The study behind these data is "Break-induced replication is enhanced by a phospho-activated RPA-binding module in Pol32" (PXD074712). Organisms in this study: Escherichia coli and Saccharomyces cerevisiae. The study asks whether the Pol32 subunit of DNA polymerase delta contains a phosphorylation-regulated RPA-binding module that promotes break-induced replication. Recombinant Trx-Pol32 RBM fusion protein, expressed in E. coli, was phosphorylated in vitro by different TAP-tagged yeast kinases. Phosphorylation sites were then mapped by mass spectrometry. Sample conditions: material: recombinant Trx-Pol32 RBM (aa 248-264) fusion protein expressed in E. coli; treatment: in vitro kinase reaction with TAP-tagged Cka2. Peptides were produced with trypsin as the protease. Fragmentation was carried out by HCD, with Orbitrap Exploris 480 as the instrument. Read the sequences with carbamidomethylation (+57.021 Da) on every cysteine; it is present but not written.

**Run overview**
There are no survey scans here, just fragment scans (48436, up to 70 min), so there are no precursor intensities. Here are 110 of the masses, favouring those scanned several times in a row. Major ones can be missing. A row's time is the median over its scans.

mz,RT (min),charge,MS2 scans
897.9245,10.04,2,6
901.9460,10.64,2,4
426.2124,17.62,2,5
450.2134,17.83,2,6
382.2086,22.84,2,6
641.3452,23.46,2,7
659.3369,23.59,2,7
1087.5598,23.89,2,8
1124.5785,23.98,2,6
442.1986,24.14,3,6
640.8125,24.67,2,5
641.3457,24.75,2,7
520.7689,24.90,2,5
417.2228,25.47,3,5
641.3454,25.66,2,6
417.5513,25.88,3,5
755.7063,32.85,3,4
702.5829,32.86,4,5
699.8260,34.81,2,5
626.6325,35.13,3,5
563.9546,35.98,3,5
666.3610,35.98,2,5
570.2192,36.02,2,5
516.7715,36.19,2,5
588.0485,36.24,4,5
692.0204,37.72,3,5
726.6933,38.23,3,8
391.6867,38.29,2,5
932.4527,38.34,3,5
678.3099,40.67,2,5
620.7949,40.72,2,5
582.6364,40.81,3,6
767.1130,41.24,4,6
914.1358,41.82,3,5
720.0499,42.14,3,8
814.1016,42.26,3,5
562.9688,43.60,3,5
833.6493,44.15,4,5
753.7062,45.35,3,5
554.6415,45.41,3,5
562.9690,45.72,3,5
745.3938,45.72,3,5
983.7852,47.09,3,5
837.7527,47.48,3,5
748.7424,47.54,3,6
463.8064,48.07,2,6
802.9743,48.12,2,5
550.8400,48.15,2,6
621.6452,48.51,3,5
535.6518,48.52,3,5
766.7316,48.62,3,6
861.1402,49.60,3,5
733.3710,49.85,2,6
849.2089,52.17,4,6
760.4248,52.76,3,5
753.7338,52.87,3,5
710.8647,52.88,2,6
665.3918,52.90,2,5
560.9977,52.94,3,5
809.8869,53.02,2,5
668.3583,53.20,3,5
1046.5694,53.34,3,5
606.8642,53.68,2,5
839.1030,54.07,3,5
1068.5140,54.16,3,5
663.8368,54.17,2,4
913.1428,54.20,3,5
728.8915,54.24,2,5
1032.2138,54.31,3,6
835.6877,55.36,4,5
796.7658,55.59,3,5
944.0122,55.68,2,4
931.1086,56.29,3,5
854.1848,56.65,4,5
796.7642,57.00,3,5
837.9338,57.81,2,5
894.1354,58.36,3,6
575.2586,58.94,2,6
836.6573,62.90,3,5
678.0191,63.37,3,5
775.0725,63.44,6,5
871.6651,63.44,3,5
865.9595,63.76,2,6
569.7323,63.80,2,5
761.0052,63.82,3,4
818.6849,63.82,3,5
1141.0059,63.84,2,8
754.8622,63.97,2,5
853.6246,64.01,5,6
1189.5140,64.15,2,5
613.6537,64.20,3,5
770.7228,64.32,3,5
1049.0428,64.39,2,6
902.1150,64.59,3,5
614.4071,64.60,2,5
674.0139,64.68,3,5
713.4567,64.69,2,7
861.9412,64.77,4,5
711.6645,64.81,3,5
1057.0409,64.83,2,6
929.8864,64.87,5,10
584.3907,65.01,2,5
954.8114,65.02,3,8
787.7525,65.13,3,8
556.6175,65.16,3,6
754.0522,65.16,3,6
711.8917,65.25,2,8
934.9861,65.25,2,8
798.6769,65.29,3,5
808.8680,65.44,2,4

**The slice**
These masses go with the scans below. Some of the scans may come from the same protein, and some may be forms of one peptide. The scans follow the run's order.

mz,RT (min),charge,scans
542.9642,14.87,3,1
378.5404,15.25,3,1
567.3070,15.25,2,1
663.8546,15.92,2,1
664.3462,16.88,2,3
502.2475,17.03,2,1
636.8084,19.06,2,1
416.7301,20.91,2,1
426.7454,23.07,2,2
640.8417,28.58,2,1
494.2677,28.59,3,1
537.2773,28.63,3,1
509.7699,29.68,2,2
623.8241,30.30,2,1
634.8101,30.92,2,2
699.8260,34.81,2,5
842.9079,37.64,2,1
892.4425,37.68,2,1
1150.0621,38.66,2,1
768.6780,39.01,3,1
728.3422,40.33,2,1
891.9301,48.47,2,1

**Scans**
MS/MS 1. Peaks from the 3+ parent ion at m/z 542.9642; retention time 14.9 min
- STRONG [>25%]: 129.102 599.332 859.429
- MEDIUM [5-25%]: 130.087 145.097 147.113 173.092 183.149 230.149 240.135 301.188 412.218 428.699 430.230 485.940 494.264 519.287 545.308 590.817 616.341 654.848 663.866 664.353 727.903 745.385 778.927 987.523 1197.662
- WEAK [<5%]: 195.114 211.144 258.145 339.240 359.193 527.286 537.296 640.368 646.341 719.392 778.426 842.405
Interpretation: ATKEPIKNEANNGLK (0.99)
From: Peptidyl-prolyl cis-trans isomerase B (ppiB, P23869)
Peak labels: y1-H2O (129.102); y11++ (599.332); y8 (859.429); a2 (145.097); y12-H2O++ (654.848); b4 (430.230); y7 (745.385); y1 (147.113); y6 (616.341); y13++ (727.903); y9++ (494.264); y9 (987.523); b2 (173.092); int PI-CO (183.149); b4-H2O (412.218); y1-NH3 (130.087); int TK (230.149); int KE-H2O (240.135); y5 (545.308); y11-NH3++ (590.817); y11 (1197.662); b3 (301.188); y14+++ (519.287); y14++ 13C (778.927); y8-NH3 (842.405); b6 (640.368); int PI (211.144); y13-NH3++ (719.392); precursor-NH3+++ (537.296); int PIK (339.240); y14++ (778.426); b5 (527.286); int TKE (359.193); int KE (258.145)

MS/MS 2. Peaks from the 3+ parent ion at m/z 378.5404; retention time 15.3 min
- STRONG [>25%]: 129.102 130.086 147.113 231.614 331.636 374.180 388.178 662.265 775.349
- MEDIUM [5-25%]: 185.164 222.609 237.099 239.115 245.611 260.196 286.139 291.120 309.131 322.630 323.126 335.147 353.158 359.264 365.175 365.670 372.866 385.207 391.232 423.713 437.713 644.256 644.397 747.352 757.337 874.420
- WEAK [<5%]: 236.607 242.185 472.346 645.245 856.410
Interpretation: HTNHGDIVIK (0.99)
From: Peptidyl-prolyl cis-trans isomerase B (ppiB, P23869)
Peak labels: b6++ (331.636); y1-NH3 (130.086); y1 (147.113); y1-H2O (129.102); b7++ (388.178); b6 (662.265); b7 (775.349); y2 (260.196); b4++ (245.611); b6-H2O++ (322.630); b8 (874.420); y6 (644.397); int GDI (286.139); b6-NH3++ (323.126); b3 (353.158); int NHG (309.131); y7++ (391.232); int GDIV (385.207); precursor-NH3+++ (372.866); b2 (239.115); y3 (359.264); b4-NH3++ (237.099); b7-H2O (757.337); a7 (747.352); b6-H2O (644.256); b3-H2O (335.147); b8++ (437.713); y4 (472.346); b8-H2O (856.410); b4-H2O++ (236.607); y2-H2O (242.185)

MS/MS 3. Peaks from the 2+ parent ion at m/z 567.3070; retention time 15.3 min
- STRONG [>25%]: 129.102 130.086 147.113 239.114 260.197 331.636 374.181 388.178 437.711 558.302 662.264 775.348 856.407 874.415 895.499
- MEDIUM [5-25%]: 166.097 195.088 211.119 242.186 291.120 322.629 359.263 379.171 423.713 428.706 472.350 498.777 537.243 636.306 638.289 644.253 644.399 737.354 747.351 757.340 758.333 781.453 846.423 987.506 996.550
Same neutral mass as scan 2, in a different charge state and at about the same time. Shared peaks include scan 2's b7++, b8, b8++, y1, y2, y3, y4 and y6.
Interpretation: HTNHGDIVIK (0.99)
From: Peptidyl-prolyl cis-trans isomerase B (ppiB, P23869)
Peak labels: y1 (147.113); b7++ (388.178); b8 (874.415); y2 (260.197); b6++ (331.636); b7 (775.348); precursor-H2O++ (558.302); y1-H2O (129.102); y1-NH3 (130.086); b2 (239.114); b6 (662.264); b8++ (437.711); b8-H2O (856.407); y8 (895.499); y9 (996.550); b9 (987.506); b7-H2O++ (379.171); y7 (781.453); y4 (472.350); b7-H2O (757.340); a8 (846.423); a7 (747.351); y6 (644.399); y9++ (498.777); int HG (195.088); b8-H2O++ (428.706); b6-H2O (644.253); b6-H2O++ (322.629); y3 (359.263); a2 (211.119); y2-H2O (242.186)

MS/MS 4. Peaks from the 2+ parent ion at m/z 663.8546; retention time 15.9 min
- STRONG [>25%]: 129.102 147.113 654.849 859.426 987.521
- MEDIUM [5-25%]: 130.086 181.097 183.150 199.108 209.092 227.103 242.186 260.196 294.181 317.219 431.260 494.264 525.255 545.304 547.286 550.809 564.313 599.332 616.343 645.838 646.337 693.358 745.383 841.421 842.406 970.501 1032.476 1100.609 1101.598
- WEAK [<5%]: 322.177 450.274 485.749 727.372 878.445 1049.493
Compared with scan 1, this peptide measures about 300.18 Da lighter. Shared peaks include that scan's y1, y5, y6, y7, y8, y9, y9++ and y11++. Moved by the same mass: that scan's b5 to 227.103 (b2 here).
Interpretation: EPIKNEANNGLK (0.99)
From: Peptidyl-prolyl cis-trans isomerase B (ppiB, P23869)
Peak labels: precursor-H2O++ (654.849); y1-H2O (129.102); y8 (859.426); y9 (987.521); y1 (147.113); y9++ (494.264); y7 (745.383); b2-H2O (209.092); y11++ (599.332); y6 (616.343); y1-NH3 (130.086); a2 (199.108); y2-H2O (242.186); b10-H2O++ (525.255); y10 (1100.609); y8-NH3 (842.406); y3 (317.219); y5 (545.304); b5-H2O (564.313); y4 (431.260); b2 (227.103); y9-NH3 (970.501); y10++ (550.809); y2 (260.196); y8-H2O (841.421); b6-H2O (693.358); b10-H2O (1049.493); y9-NH3++ (485.749); b3-H2O (322.177); b4-H2O (450.274); y7-H2O (727.372)

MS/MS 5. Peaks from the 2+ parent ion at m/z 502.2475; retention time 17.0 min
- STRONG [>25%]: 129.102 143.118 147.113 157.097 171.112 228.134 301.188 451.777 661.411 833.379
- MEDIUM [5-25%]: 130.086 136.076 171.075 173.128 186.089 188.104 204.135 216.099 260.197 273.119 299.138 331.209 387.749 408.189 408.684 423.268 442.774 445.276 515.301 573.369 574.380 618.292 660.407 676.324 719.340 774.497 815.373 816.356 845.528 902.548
Interpretation: AVNTGMEPGK (0.99)
From: Large ribosomal subunit protein uL10 (RPP0, P05317, Saccharomyces cerevisiae)
Peak labels: a2 (143.118); y3 (301.188); y1-H2O (129.102); y8 (833.379); b2 (171.112); y1 (147.113); y7 (719.340); y6 (618.292); y2 (204.135); y1-NH3 (130.086); y8-NH3 (816.356); int NT (216.099); y8-NH3++ (408.684); y8-H2O++ (408.189); int NT-CO (188.104); int NTG (273.119); y8-H2O (815.373)
Likely also present: VGALSKGQLK (2+), giving b2 (157.097); b3 (228.134); y2 (260.197); y4 (445.276); y5 (573.369); y6 (660.407)

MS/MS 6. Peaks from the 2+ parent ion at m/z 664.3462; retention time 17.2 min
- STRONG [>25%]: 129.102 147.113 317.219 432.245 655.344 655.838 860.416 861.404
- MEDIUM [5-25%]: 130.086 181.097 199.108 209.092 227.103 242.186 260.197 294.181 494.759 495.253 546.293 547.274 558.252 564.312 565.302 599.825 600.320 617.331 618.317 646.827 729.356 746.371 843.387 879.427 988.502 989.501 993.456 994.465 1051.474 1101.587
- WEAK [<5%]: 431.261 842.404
Compared with scan 4, this peptide measures about 0.98 Da heavier. The peaks in common include that scan's b2, y1, y2 and y3. Moved by the same mass: that scan's y4 to 432.245, y5 to 546.293, y6 to 617.331, y7 to 746.371, y8 to 860.416.
Interpretation: EPIKNEANN(deam)GLK (0.95) / EPIKNEAN(deam)NGLK (0.05)
These differ only in where the modification sits.
From: Peptidyl-prolyl cis-trans isomerase B (ppiB, P23869)
Peak labels, taking the likeliest candidate: y1-H2O (129.102); precursor-NH3++ (655.838); precursor-H2O++ (655.344); y3 (317.219); y1 (147.113); y4 (432.245); y8 (860.416); y1-NH3 (130.086); y9 13C (989.501); y9 (988.502); y7 (746.371); y2-H2O (242.186); y8-NH3 (843.387); a2 (199.108); b2-H2O (209.092); b8-NH3 (879.427); y2 (260.197); y5 (546.293); y6 (617.331); y9++ (494.759); b5-H2O (564.312); y11++ (599.825); b9-NH3 (994.465); b2 (227.103); y10 (1101.587); b5-NH3 (565.302); b9-H2O (993.456); b10-NH3 (1051.474); y7-NH3 (729.356); y8-H2O (842.404)

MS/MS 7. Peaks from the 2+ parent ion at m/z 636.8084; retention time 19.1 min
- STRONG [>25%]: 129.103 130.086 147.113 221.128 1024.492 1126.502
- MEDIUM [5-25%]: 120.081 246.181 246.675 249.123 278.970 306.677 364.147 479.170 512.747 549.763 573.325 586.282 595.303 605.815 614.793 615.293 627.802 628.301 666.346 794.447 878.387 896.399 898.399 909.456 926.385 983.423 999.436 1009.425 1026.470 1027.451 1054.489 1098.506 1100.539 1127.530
Interpretation: TFDDKAPETVK + a sodium ion in place of a proton (+21.982 Da) (site open) (0.90)
From: Peptidyl-prolyl cis-trans isomerase B (ppiB, P23869)
Peak labels: a2 (221.128); y9 (1024.492); y1 (147.113); y1-H2O (129.103); y1-NH3 (130.086); b10 (1126.502); precursor-NH3++ (628.301); y10++ (586.282); precursor-H2O++ (627.802); a10 (1098.506); y9++ (512.747); y5 (595.303); y6 (666.346); imm(F) (120.081); y8 (909.456); a9 (999.436); b8 (926.385); b9 (1027.451); b2 (249.123); b3 (364.147); y2 (246.181); b9-H2O (1009.425); b4 (479.170); y7 (794.447)

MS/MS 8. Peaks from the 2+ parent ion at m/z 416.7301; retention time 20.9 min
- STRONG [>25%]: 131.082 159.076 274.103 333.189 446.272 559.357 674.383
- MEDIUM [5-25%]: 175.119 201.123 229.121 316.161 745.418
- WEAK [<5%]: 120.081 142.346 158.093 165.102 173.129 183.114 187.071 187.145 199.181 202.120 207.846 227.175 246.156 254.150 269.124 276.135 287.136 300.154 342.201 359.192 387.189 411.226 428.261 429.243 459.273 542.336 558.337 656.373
Interpretation: SADIISAR (0.99)
From: Periplasmic chaperone PpiD (ppiD, P0ADY1)
Peak labels: a2 (131.082); y6 (674.383); y4 (446.272); b2 (159.076); b3 (274.103); y5 (559.357); y3 (333.189); int IS (201.123); y1 (175.119); y3-NH3 (316.161); int DI (229.121); y7 (745.418); y1-NH3 (158.093); a4 (359.192); y4-NH3 (429.243); b4 (387.189); y2 (246.156); int IS-CO (173.129); y4-H2O (428.261); y6-H2O (656.373); int ADI (300.154); int AD (187.071); int DII (342.201); int II-CO (199.181); int II (227.175); int IS-H2O (183.114)

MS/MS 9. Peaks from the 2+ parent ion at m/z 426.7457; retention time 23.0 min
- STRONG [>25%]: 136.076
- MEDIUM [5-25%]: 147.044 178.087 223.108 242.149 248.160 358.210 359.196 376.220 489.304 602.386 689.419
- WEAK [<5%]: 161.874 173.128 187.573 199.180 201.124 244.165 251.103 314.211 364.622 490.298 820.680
Interpretation: YSIIQTK (0.98)
From: Periplasmic chaperone PpiD (ppiD, P0ADY1) (or a close relative)
Peak labels: imm(Y) (136.076); a2 (223.108); y6 (689.419); y4 (489.304); y5 (602.386); y3 (376.220); y2 (248.160); y3-NH3 (359.196); y3-H2O (358.210); int IQ (242.149); b2 (251.103); int SI (201.124); int SI-CO (173.128)

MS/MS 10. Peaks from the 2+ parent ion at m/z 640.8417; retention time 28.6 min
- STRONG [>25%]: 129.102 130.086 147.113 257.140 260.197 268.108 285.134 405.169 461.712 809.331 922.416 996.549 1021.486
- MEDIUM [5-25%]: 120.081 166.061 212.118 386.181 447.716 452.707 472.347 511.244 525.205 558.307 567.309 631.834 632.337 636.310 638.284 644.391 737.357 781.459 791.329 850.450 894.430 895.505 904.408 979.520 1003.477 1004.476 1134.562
Compared with scan 3, the neutral mass is about 147.07 Da heavier. The peaks in common include scan 3's y1, y2, y4, y6, y7, y8 and y9. Shifted by that mass, divided by the ion's charge: scan 3's b2 to 386.181 (b3 here), b6 to 809.331 (b7 here), b6++ to 405.169 (b7++ here), b7 to 922.416 (b8 here), b7++ to 461.712 (b8++ here).
Interpretation: FHTNHGDIVIK (0.99)
From: Peptidyl-prolyl cis-trans isomerase B (ppiB, P23869)
Peak labels: b2 (285.134); y1 (147.113); b9 (1021.486); y2 (260.197); y9 (996.549); b8 (922.416); b7++ (405.169); b8++ (461.712); y1-H2O (129.102); y1-NH3 (130.086); b7 (809.331); a2 (257.140); y10++ (567.309); b9++ (511.244); precursor-H2O++ 13C (632.337); precursor-H2O++ (631.834); y8 (895.505); y7 (781.459); y10-H2O++ (558.307); y6 (644.391); b3 (386.181); y4 (472.347); b10 (1134.562); b8-H2O++ (452.707); b8-H2O (904.408); imm(F) (120.081); b7-H2O (791.329); b9-H2O (1003.477); y9-NH3 (979.520)

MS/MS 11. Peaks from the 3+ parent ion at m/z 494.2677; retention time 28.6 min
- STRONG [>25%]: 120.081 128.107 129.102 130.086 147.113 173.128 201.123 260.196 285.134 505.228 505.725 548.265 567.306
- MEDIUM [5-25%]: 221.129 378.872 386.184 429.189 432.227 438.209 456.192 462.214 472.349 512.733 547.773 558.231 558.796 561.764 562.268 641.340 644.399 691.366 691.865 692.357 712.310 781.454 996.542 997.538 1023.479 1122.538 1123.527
Against scan 10, the neutral mass is about 200.11 Da heavier. Shared peaks include scan 10's y1, y2, y4, y6, y7, y9 and y10++. Moved by the same mass, divided by the ion's charge: that scan's b7++ to 505.228 (b9++ here), b8 to 1122.538 (b10 here), b8++ to 561.764 (b10++ here).
Interpretation: VTFHTNHGDIVIK (0.99)
From: Peptidyl-prolyl cis-trans isomerase B (ppiB, P23869)
Peak labels: y1 (147.113); y1-H2O (129.102); y1-NH3 (130.086); a2 (173.128); imm(F) (120.081); b9++ 13C (505.725); y2 (260.196); b9++ (505.228); int FH (285.134); b2 (201.123); y10++ (567.306); b10++ 13C (562.268); b10++ (561.764); y6 (644.399); y10-NH3++ (558.796); y9 13C (997.538); y12++ 13C (691.865); y9 (996.542); y4 (472.349); y12++ (691.366); y7 (781.454); int TFH (386.184); b10 (1122.538)

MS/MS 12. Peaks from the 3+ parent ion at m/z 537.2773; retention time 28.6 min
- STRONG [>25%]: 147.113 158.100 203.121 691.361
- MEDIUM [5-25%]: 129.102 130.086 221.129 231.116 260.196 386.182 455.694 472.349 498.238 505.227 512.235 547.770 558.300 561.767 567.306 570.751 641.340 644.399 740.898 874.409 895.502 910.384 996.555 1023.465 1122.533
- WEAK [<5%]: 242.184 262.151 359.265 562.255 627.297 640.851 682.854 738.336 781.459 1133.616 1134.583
Compared with scan 11, the neutral mass is about 129.03 Da heavier. The peaks in common include scan 11's y1, y2, y4, y6, y7, y9 and y10++.
Interpretation: M(ox)VT(-h2o)FHTNHGDIVIK (0.70)
From: Peptidyl-prolyl cis-trans isomerase B (ppiB, P23869), if the peptide is right
Peak labels: y1 (147.113); y2 (260.196); y10++ (567.306); y1-H2O (129.102); y1-NH3 (130.086); y9 (996.555); int FHT (386.182); b9++ (512.235); b9 (1023.465); y8 (895.502); y10-H2O++ (558.300); y6 (644.399); y4 (472.349); y7 (781.459); y10 (1133.616); y3 (359.265); y11++ (640.851)

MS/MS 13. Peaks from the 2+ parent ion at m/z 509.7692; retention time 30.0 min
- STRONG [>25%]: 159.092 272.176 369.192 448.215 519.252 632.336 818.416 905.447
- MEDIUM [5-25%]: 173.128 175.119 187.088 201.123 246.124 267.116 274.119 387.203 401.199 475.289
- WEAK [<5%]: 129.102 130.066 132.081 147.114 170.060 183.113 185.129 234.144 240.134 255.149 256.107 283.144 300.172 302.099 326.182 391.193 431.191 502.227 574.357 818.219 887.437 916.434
Interpretation: LSWLESQR (0.99)
From: Sensor histidine kinase QseE (qseE, Q8XA47) (or a close relative)
Peak labels: y4 (519.252); imm(W) (159.092); y5 (632.336); y7 (905.447); y6 (818.416); int WL-CO (272.176); b3-H2O (369.192); a2 (173.128); y1 (175.119); int SW (274.119); b2 (201.123); b3 (387.203); y6-NH3++ (401.199); int SW-CO (246.124); int WL (300.172); y4-NH3 (502.227); int SW-H2O (256.107); y7-H2O (887.437); b2-H2O (183.113)

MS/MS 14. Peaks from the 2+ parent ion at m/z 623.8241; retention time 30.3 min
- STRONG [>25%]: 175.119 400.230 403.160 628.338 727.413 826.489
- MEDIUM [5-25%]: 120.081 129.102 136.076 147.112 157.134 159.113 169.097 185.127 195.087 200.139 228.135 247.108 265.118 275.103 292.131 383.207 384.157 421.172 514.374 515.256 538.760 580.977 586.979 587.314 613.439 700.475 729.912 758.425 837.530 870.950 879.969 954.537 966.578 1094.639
Interpretation: EYQVVIDPQR (0.99)
From: Cation efflux system protein CusA (cusA, P38054)
Peak labels: y3 (400.230); y6 (727.413); b3-H2O (403.160); y5 (628.338); y1 (175.119); a2 (265.118); b3 (421.172); b2-H2O (275.103); y4 (515.256); y8 (954.537); imm(Y) (136.076); int YQ (292.131); int QV (228.135); y3-NH3 (383.207); int QV-CO (200.139)

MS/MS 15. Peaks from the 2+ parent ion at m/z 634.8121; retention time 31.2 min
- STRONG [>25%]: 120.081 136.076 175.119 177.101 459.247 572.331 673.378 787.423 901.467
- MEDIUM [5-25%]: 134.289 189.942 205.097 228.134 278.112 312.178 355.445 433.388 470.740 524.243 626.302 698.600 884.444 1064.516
Interpretation: GFYNNTIFHR (0.99)
From: Peptidyl-prolyl cis-trans isomerase B (ppiB, P23869)
Peak labels: imm(Y) (136.076); a2 (177.101); y7 (901.467); y1 (175.119); y3 (459.247); imm(F) (120.081); y6 (787.423); y5 (673.378); y4 (572.331); y2 (312.178); y7-NH3 (884.444); int YN (278.112); b2 (205.097); precursor-NH3++ (626.302)

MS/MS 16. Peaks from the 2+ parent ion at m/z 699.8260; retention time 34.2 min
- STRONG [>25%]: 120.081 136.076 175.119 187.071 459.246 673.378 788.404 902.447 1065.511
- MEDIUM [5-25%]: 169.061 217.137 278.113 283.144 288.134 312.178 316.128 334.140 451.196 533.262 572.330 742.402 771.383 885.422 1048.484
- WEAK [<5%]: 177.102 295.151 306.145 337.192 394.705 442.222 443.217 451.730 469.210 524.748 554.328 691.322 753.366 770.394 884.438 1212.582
Compared with scan 15, the neutral mass is about 130.03 Da heavier. Shared peaks include that scan's y1, y2, y3, y4 and y5.
Interpretation: EGFYNN(deam)TIFHR (0.99)
From: Peptidyl-prolyl cis-trans isomerase B (ppiB, P23869)
Peak labels: imm(F) (120.081); imm(Y) (136.076); y7 (902.447); y5 (673.378); y6 (788.404); y1 (175.119); b2 (187.071); y8 (1065.511); y3 (459.246); y2 (312.178); b3 (334.140); y4 (572.330); y7-NH3 (885.422); b2-H2O (169.061); int YN (278.113); b3-H2O (316.128); y6-NH3 (771.383); y8-NH3 (1048.484); y8++ (533.262); y7++ (451.730); y8-NH3++ (524.748); y5++ (337.192); y2-NH3 (295.151); y6++ (394.705); y7-H2O (884.438); y6-H2O (770.394); y7-NH3++ (443.217); y9 (1212.582); y3-NH3 (442.222); a3 (306.145)

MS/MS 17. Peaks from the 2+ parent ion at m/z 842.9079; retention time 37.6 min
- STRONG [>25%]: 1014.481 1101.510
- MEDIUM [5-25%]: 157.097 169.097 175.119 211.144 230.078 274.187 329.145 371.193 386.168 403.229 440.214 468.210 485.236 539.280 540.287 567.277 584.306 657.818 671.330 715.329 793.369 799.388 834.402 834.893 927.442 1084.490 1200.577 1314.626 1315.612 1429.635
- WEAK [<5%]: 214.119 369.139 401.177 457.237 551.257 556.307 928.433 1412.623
Interpretation: VGVDNVSSQQMHEVR (0.99)
From: Large ribosomal subunit protein uL10 (RPP0, P05317, Saccharomyces cerevisiae)
Peak labels: y9 (1101.510); b10 (1014.481); b5-NH3 (468.210); y10 (1200.577); y4 (540.287); y2 (274.187); b5 (485.236); y6 (799.388); b7 (671.330); y1 (175.119); y12 (1429.635); y7 (927.442); y3 (403.229); y11 (1314.626); precursor-NH3++ (834.402); y9-NH3 (1084.490); int VDN (329.145); y14++ (793.369); int DN (230.078); b2 (157.097); y12++ (715.329); b6 (584.306); b4 (371.193); int GVDN (386.168); y11++ (657.818); b6-NH3 (567.277); y9++ (551.257); int NV (214.119); a6 (556.307); a5 (457.237); y12-NH3 (1412.623)

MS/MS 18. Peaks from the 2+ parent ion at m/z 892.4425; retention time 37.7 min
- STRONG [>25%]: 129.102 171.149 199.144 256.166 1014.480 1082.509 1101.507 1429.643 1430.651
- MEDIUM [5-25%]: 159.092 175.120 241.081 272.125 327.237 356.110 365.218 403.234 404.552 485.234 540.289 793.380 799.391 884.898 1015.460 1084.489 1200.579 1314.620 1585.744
Against scan 17, this peptide measures about 99.07 Da heavier. The peaks in common include scan 17's y3, y4, y6, y9, y10, y11, y12 and y14++. Moved by the same mass: that scan's b2 to 256.166 (b3 here).
Interpretation: VVGVDNVSSQQMHEVR (0.99)
From: Large ribosomal subunit protein uL10 (RPP0, P05317, Saccharomyces cerevisiae)
Peak labels: y9 (1101.507); b3 (256.166); a2 (171.149); y12 13C (1430.651); y12 (1429.643); b2 (199.144); y8 (1014.480); y14 (1585.744); y11 (1314.620); y4 (540.289); y14++ (793.380); y1 (175.120); y9-NH3 (1084.489); y10 (1200.579); y6 (799.391); y3 (403.234); int GVD (272.125)

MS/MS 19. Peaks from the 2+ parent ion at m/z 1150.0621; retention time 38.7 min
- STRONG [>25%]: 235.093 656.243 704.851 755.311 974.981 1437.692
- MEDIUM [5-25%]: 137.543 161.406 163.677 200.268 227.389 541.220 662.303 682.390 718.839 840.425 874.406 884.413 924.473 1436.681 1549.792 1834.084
Interpretation: SGMHQDVPKEDVIIESVTVSE (0.90)
From: Peptidyl-prolyl cis-trans isomerase B (ppiB, P23869)
Peak labels: b7 (755.311); b18-NH3++ (974.981); b6 (656.243); y2 (235.093); b13++ (718.839); b5 (541.220); b14 (1549.792); b16-H2O++ (874.406); b13 (1436.681); b12++ (662.303)

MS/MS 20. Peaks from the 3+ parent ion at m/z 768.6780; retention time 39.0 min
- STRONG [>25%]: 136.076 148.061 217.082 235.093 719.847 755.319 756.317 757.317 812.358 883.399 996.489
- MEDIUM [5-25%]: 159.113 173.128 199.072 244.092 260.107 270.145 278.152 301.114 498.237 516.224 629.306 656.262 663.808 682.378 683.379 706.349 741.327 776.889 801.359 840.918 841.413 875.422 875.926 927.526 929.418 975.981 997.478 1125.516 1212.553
Interpretation: MQQQLGDQYSELAANEGYMK (0.99)
From: Periplasmic chaperone PpiD (ppiD, P0ADY1)
Peak labels: imm(Y) (136.076); y8 (883.399); y7 (812.358); y9 (996.489); y6 (741.327); y4 (498.237); b8 (929.418); b5 (629.306); y11 (1212.553); b2 (260.107); b4 (516.224); b7 (801.359); int GDQ (301.114); y2 (278.152); y10 (1125.516)

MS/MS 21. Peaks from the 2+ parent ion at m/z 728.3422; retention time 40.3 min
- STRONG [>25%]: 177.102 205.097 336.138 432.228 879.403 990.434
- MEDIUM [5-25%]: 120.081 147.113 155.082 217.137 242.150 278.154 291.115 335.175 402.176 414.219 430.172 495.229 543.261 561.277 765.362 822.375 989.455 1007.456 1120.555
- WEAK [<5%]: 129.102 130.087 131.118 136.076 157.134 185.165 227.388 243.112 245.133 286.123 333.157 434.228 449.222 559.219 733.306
Interpretation: GFMIQGGGFEPGMK (0.99)
From: Peptidyl-prolyl cis-trans isomerase B (ppiB, P23869)
Peak labels: y4 (432.228); y9 (879.403); b3 (336.138); b2 (205.097); y10-NH3 (990.434); a2 (177.102); y10 (1007.456); int MI-CO (217.137); imm(F) (120.081); y8 (822.375); y11 (1120.555); y10-H2O++ (495.229); y10-H2O (989.455); y5-H2O (543.261); int IQ (242.150); y7 (765.362); y2 (278.154); int PG (155.082); y4-H2O (414.219); y3 (335.175); y1 (147.113); int MI (245.133); b4 (449.222); int PGM (286.123); y1-H2O (129.102); y1-NH3 (130.087)

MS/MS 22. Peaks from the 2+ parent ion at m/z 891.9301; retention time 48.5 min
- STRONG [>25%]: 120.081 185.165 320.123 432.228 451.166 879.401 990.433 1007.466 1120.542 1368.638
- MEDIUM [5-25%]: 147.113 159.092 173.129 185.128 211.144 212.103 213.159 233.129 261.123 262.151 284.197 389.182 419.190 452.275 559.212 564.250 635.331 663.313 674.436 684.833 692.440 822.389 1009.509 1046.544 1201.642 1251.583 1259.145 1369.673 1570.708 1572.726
Relative to scan 21, this peptide measures about 327.18 Da heavier. Recurring here: scan 21's y1, y4, y8, y9, y10 and y11. Moved by the same mass: that scan's b3 to 663.313 (b6 here).
Interpretation: VIN(deam)GFMIQGGGFEPGMK (0.98)
From: Peptidyl-prolyl cis-trans isomerase B (ppiB, P23869)
Peak labels: y4 (432.228); a2 (185.165); y9 (879.401); y11 (1120.542); int N(deam)GF (320.123); y10-NH3 (990.433); y10 (1007.466); int N(deam)GFM (451.166); imm(F) (120.081); y15 (1570.708); b2 (213.159); y8 (822.389); b6 (663.313); y12 (1251.583); y1 (147.113); y2-NH3 (261.123)

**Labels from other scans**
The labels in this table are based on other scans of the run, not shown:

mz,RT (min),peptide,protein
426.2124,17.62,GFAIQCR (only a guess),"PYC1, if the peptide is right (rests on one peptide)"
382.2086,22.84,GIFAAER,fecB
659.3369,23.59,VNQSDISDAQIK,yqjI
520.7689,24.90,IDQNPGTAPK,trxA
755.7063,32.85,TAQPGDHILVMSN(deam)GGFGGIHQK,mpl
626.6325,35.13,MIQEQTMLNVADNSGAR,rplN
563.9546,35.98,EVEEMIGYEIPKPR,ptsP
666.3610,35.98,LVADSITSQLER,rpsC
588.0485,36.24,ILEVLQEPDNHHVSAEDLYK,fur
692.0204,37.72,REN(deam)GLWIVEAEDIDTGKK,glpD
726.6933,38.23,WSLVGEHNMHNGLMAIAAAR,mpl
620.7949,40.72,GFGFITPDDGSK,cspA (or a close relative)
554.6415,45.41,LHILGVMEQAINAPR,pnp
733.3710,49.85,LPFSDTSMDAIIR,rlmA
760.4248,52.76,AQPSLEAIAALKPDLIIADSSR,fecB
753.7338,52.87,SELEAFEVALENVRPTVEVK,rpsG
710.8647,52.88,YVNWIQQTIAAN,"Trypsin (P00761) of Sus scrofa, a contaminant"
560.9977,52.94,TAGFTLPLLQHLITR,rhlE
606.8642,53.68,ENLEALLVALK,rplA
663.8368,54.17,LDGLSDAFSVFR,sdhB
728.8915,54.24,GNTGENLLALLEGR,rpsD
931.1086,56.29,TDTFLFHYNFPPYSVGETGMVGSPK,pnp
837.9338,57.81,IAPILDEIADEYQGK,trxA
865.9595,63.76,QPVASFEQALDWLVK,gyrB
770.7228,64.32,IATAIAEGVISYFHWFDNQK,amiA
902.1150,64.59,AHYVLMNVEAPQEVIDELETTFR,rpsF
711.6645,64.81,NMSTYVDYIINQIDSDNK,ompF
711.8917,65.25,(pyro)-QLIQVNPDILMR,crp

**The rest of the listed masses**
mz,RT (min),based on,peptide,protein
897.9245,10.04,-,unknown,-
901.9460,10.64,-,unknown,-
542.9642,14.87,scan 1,ATKEPIKNEANNGLK,ppiB
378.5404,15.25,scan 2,HTNHGDIVIK,ppiB
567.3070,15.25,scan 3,HTNHGDIVIK,ppiB
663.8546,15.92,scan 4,EPIKNEANNGLK,ppiB
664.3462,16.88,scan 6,EPIKNEANN(deam)GLK (site uncertain),ppiB
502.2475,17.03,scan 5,AVNTGMEPGK,RPP0
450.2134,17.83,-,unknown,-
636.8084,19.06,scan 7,"TFDDKAPETVK, carrying a sodium ion in place of a proton (+21.982 Da) at an undetermined site",ppiB
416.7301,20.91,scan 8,SADIISAR,ppiD
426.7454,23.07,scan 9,YSIIQTK,ppiD (or a close relative)
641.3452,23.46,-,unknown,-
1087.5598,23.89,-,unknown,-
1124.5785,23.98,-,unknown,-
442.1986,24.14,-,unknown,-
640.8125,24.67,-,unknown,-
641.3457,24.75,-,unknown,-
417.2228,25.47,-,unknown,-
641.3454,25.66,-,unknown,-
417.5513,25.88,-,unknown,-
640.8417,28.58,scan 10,FHTNHGDIVIK,ppiB
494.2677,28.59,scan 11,VTFHTNHGDIVIK,ppiB
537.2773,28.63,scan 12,M(ox)VT(-h2o)FHTNHGDIVIK (uncertain),"ppiB, if the peptide is right"
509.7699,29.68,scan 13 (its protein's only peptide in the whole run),LSWLESQR,qseE (or a close relative) (rests on one peptide)
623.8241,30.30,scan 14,EYQVVIDPQR,cusA
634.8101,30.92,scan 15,GFYNNTIFHR,ppiB
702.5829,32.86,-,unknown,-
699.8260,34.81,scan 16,EGFYNN(deam)TIFHR,ppiB
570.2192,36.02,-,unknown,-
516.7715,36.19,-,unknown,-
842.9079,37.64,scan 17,VGVDNVSSQQMHEVR,RPP0
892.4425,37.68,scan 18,VVGVDNVSSQQMHEVR,RPP0
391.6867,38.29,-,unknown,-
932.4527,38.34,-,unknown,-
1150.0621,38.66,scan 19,SGMHQDVPKEDVIIESVTVSE,ppiB
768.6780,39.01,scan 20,MQQQLGDQYSELAANEGYMK,ppiD
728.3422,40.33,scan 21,GFMIQGGGFEPGMK,ppiB
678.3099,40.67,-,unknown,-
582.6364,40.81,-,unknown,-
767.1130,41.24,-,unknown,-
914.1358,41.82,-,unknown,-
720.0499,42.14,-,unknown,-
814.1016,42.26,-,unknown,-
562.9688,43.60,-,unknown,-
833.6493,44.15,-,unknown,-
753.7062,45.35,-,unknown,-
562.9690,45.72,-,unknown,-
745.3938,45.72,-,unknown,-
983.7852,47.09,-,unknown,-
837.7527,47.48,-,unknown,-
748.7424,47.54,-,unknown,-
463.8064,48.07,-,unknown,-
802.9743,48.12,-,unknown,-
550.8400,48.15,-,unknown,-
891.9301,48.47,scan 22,VIN(deam)GFMIQGGGFEPGMK,ppiB
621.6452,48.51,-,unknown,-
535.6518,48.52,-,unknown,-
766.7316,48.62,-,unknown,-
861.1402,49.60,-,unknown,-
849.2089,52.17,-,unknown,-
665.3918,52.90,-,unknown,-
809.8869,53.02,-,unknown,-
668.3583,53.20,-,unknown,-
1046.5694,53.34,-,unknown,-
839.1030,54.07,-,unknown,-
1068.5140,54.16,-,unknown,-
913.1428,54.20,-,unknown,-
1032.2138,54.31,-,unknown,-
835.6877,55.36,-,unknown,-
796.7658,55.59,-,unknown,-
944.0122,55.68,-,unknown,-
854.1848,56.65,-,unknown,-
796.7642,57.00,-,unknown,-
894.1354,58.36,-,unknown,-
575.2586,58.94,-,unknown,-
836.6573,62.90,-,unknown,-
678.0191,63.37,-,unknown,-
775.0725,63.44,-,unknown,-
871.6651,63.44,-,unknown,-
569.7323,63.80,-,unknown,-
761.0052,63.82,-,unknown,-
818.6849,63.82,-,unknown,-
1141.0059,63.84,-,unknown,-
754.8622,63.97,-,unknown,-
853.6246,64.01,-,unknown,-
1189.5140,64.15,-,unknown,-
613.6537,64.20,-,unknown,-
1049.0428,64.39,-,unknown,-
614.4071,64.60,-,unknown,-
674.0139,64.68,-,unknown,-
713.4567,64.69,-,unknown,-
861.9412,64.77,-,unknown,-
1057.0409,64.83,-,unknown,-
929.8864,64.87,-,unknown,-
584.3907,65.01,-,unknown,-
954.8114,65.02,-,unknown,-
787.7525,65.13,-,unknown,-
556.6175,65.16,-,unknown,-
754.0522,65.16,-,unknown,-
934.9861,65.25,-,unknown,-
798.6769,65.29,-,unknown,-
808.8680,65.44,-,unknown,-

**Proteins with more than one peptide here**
- Scans 1, 2, 3, 4, 6, 7, 10, 11, 15, 16, 19, 21 and 22: 11 peptides of Peptidyl-prolyl cis-trans isomerase B (ppiB, P23869). These scans cover residues 2-25, 33-60, 63-77 and 144-164 of its 164 residues. Scan 12 may belong here too.
- Scans 5, 17 and 18: 3 peptides of Large ribosomal subunit protein uL10 (RPP0, P05317, Saccharomyces cerevisiae). These scans cover residues 27-42 and 123-132 of its 312 residues.
- Scans 8, 9 and 20: 3 peptides of Periplasmic chaperone PpiD (ppiD, P0ADY1). These scans cover residues 66-85, 271-277 and 303-310 of its 623 residues. 1 of the peptides could also come from a close relative.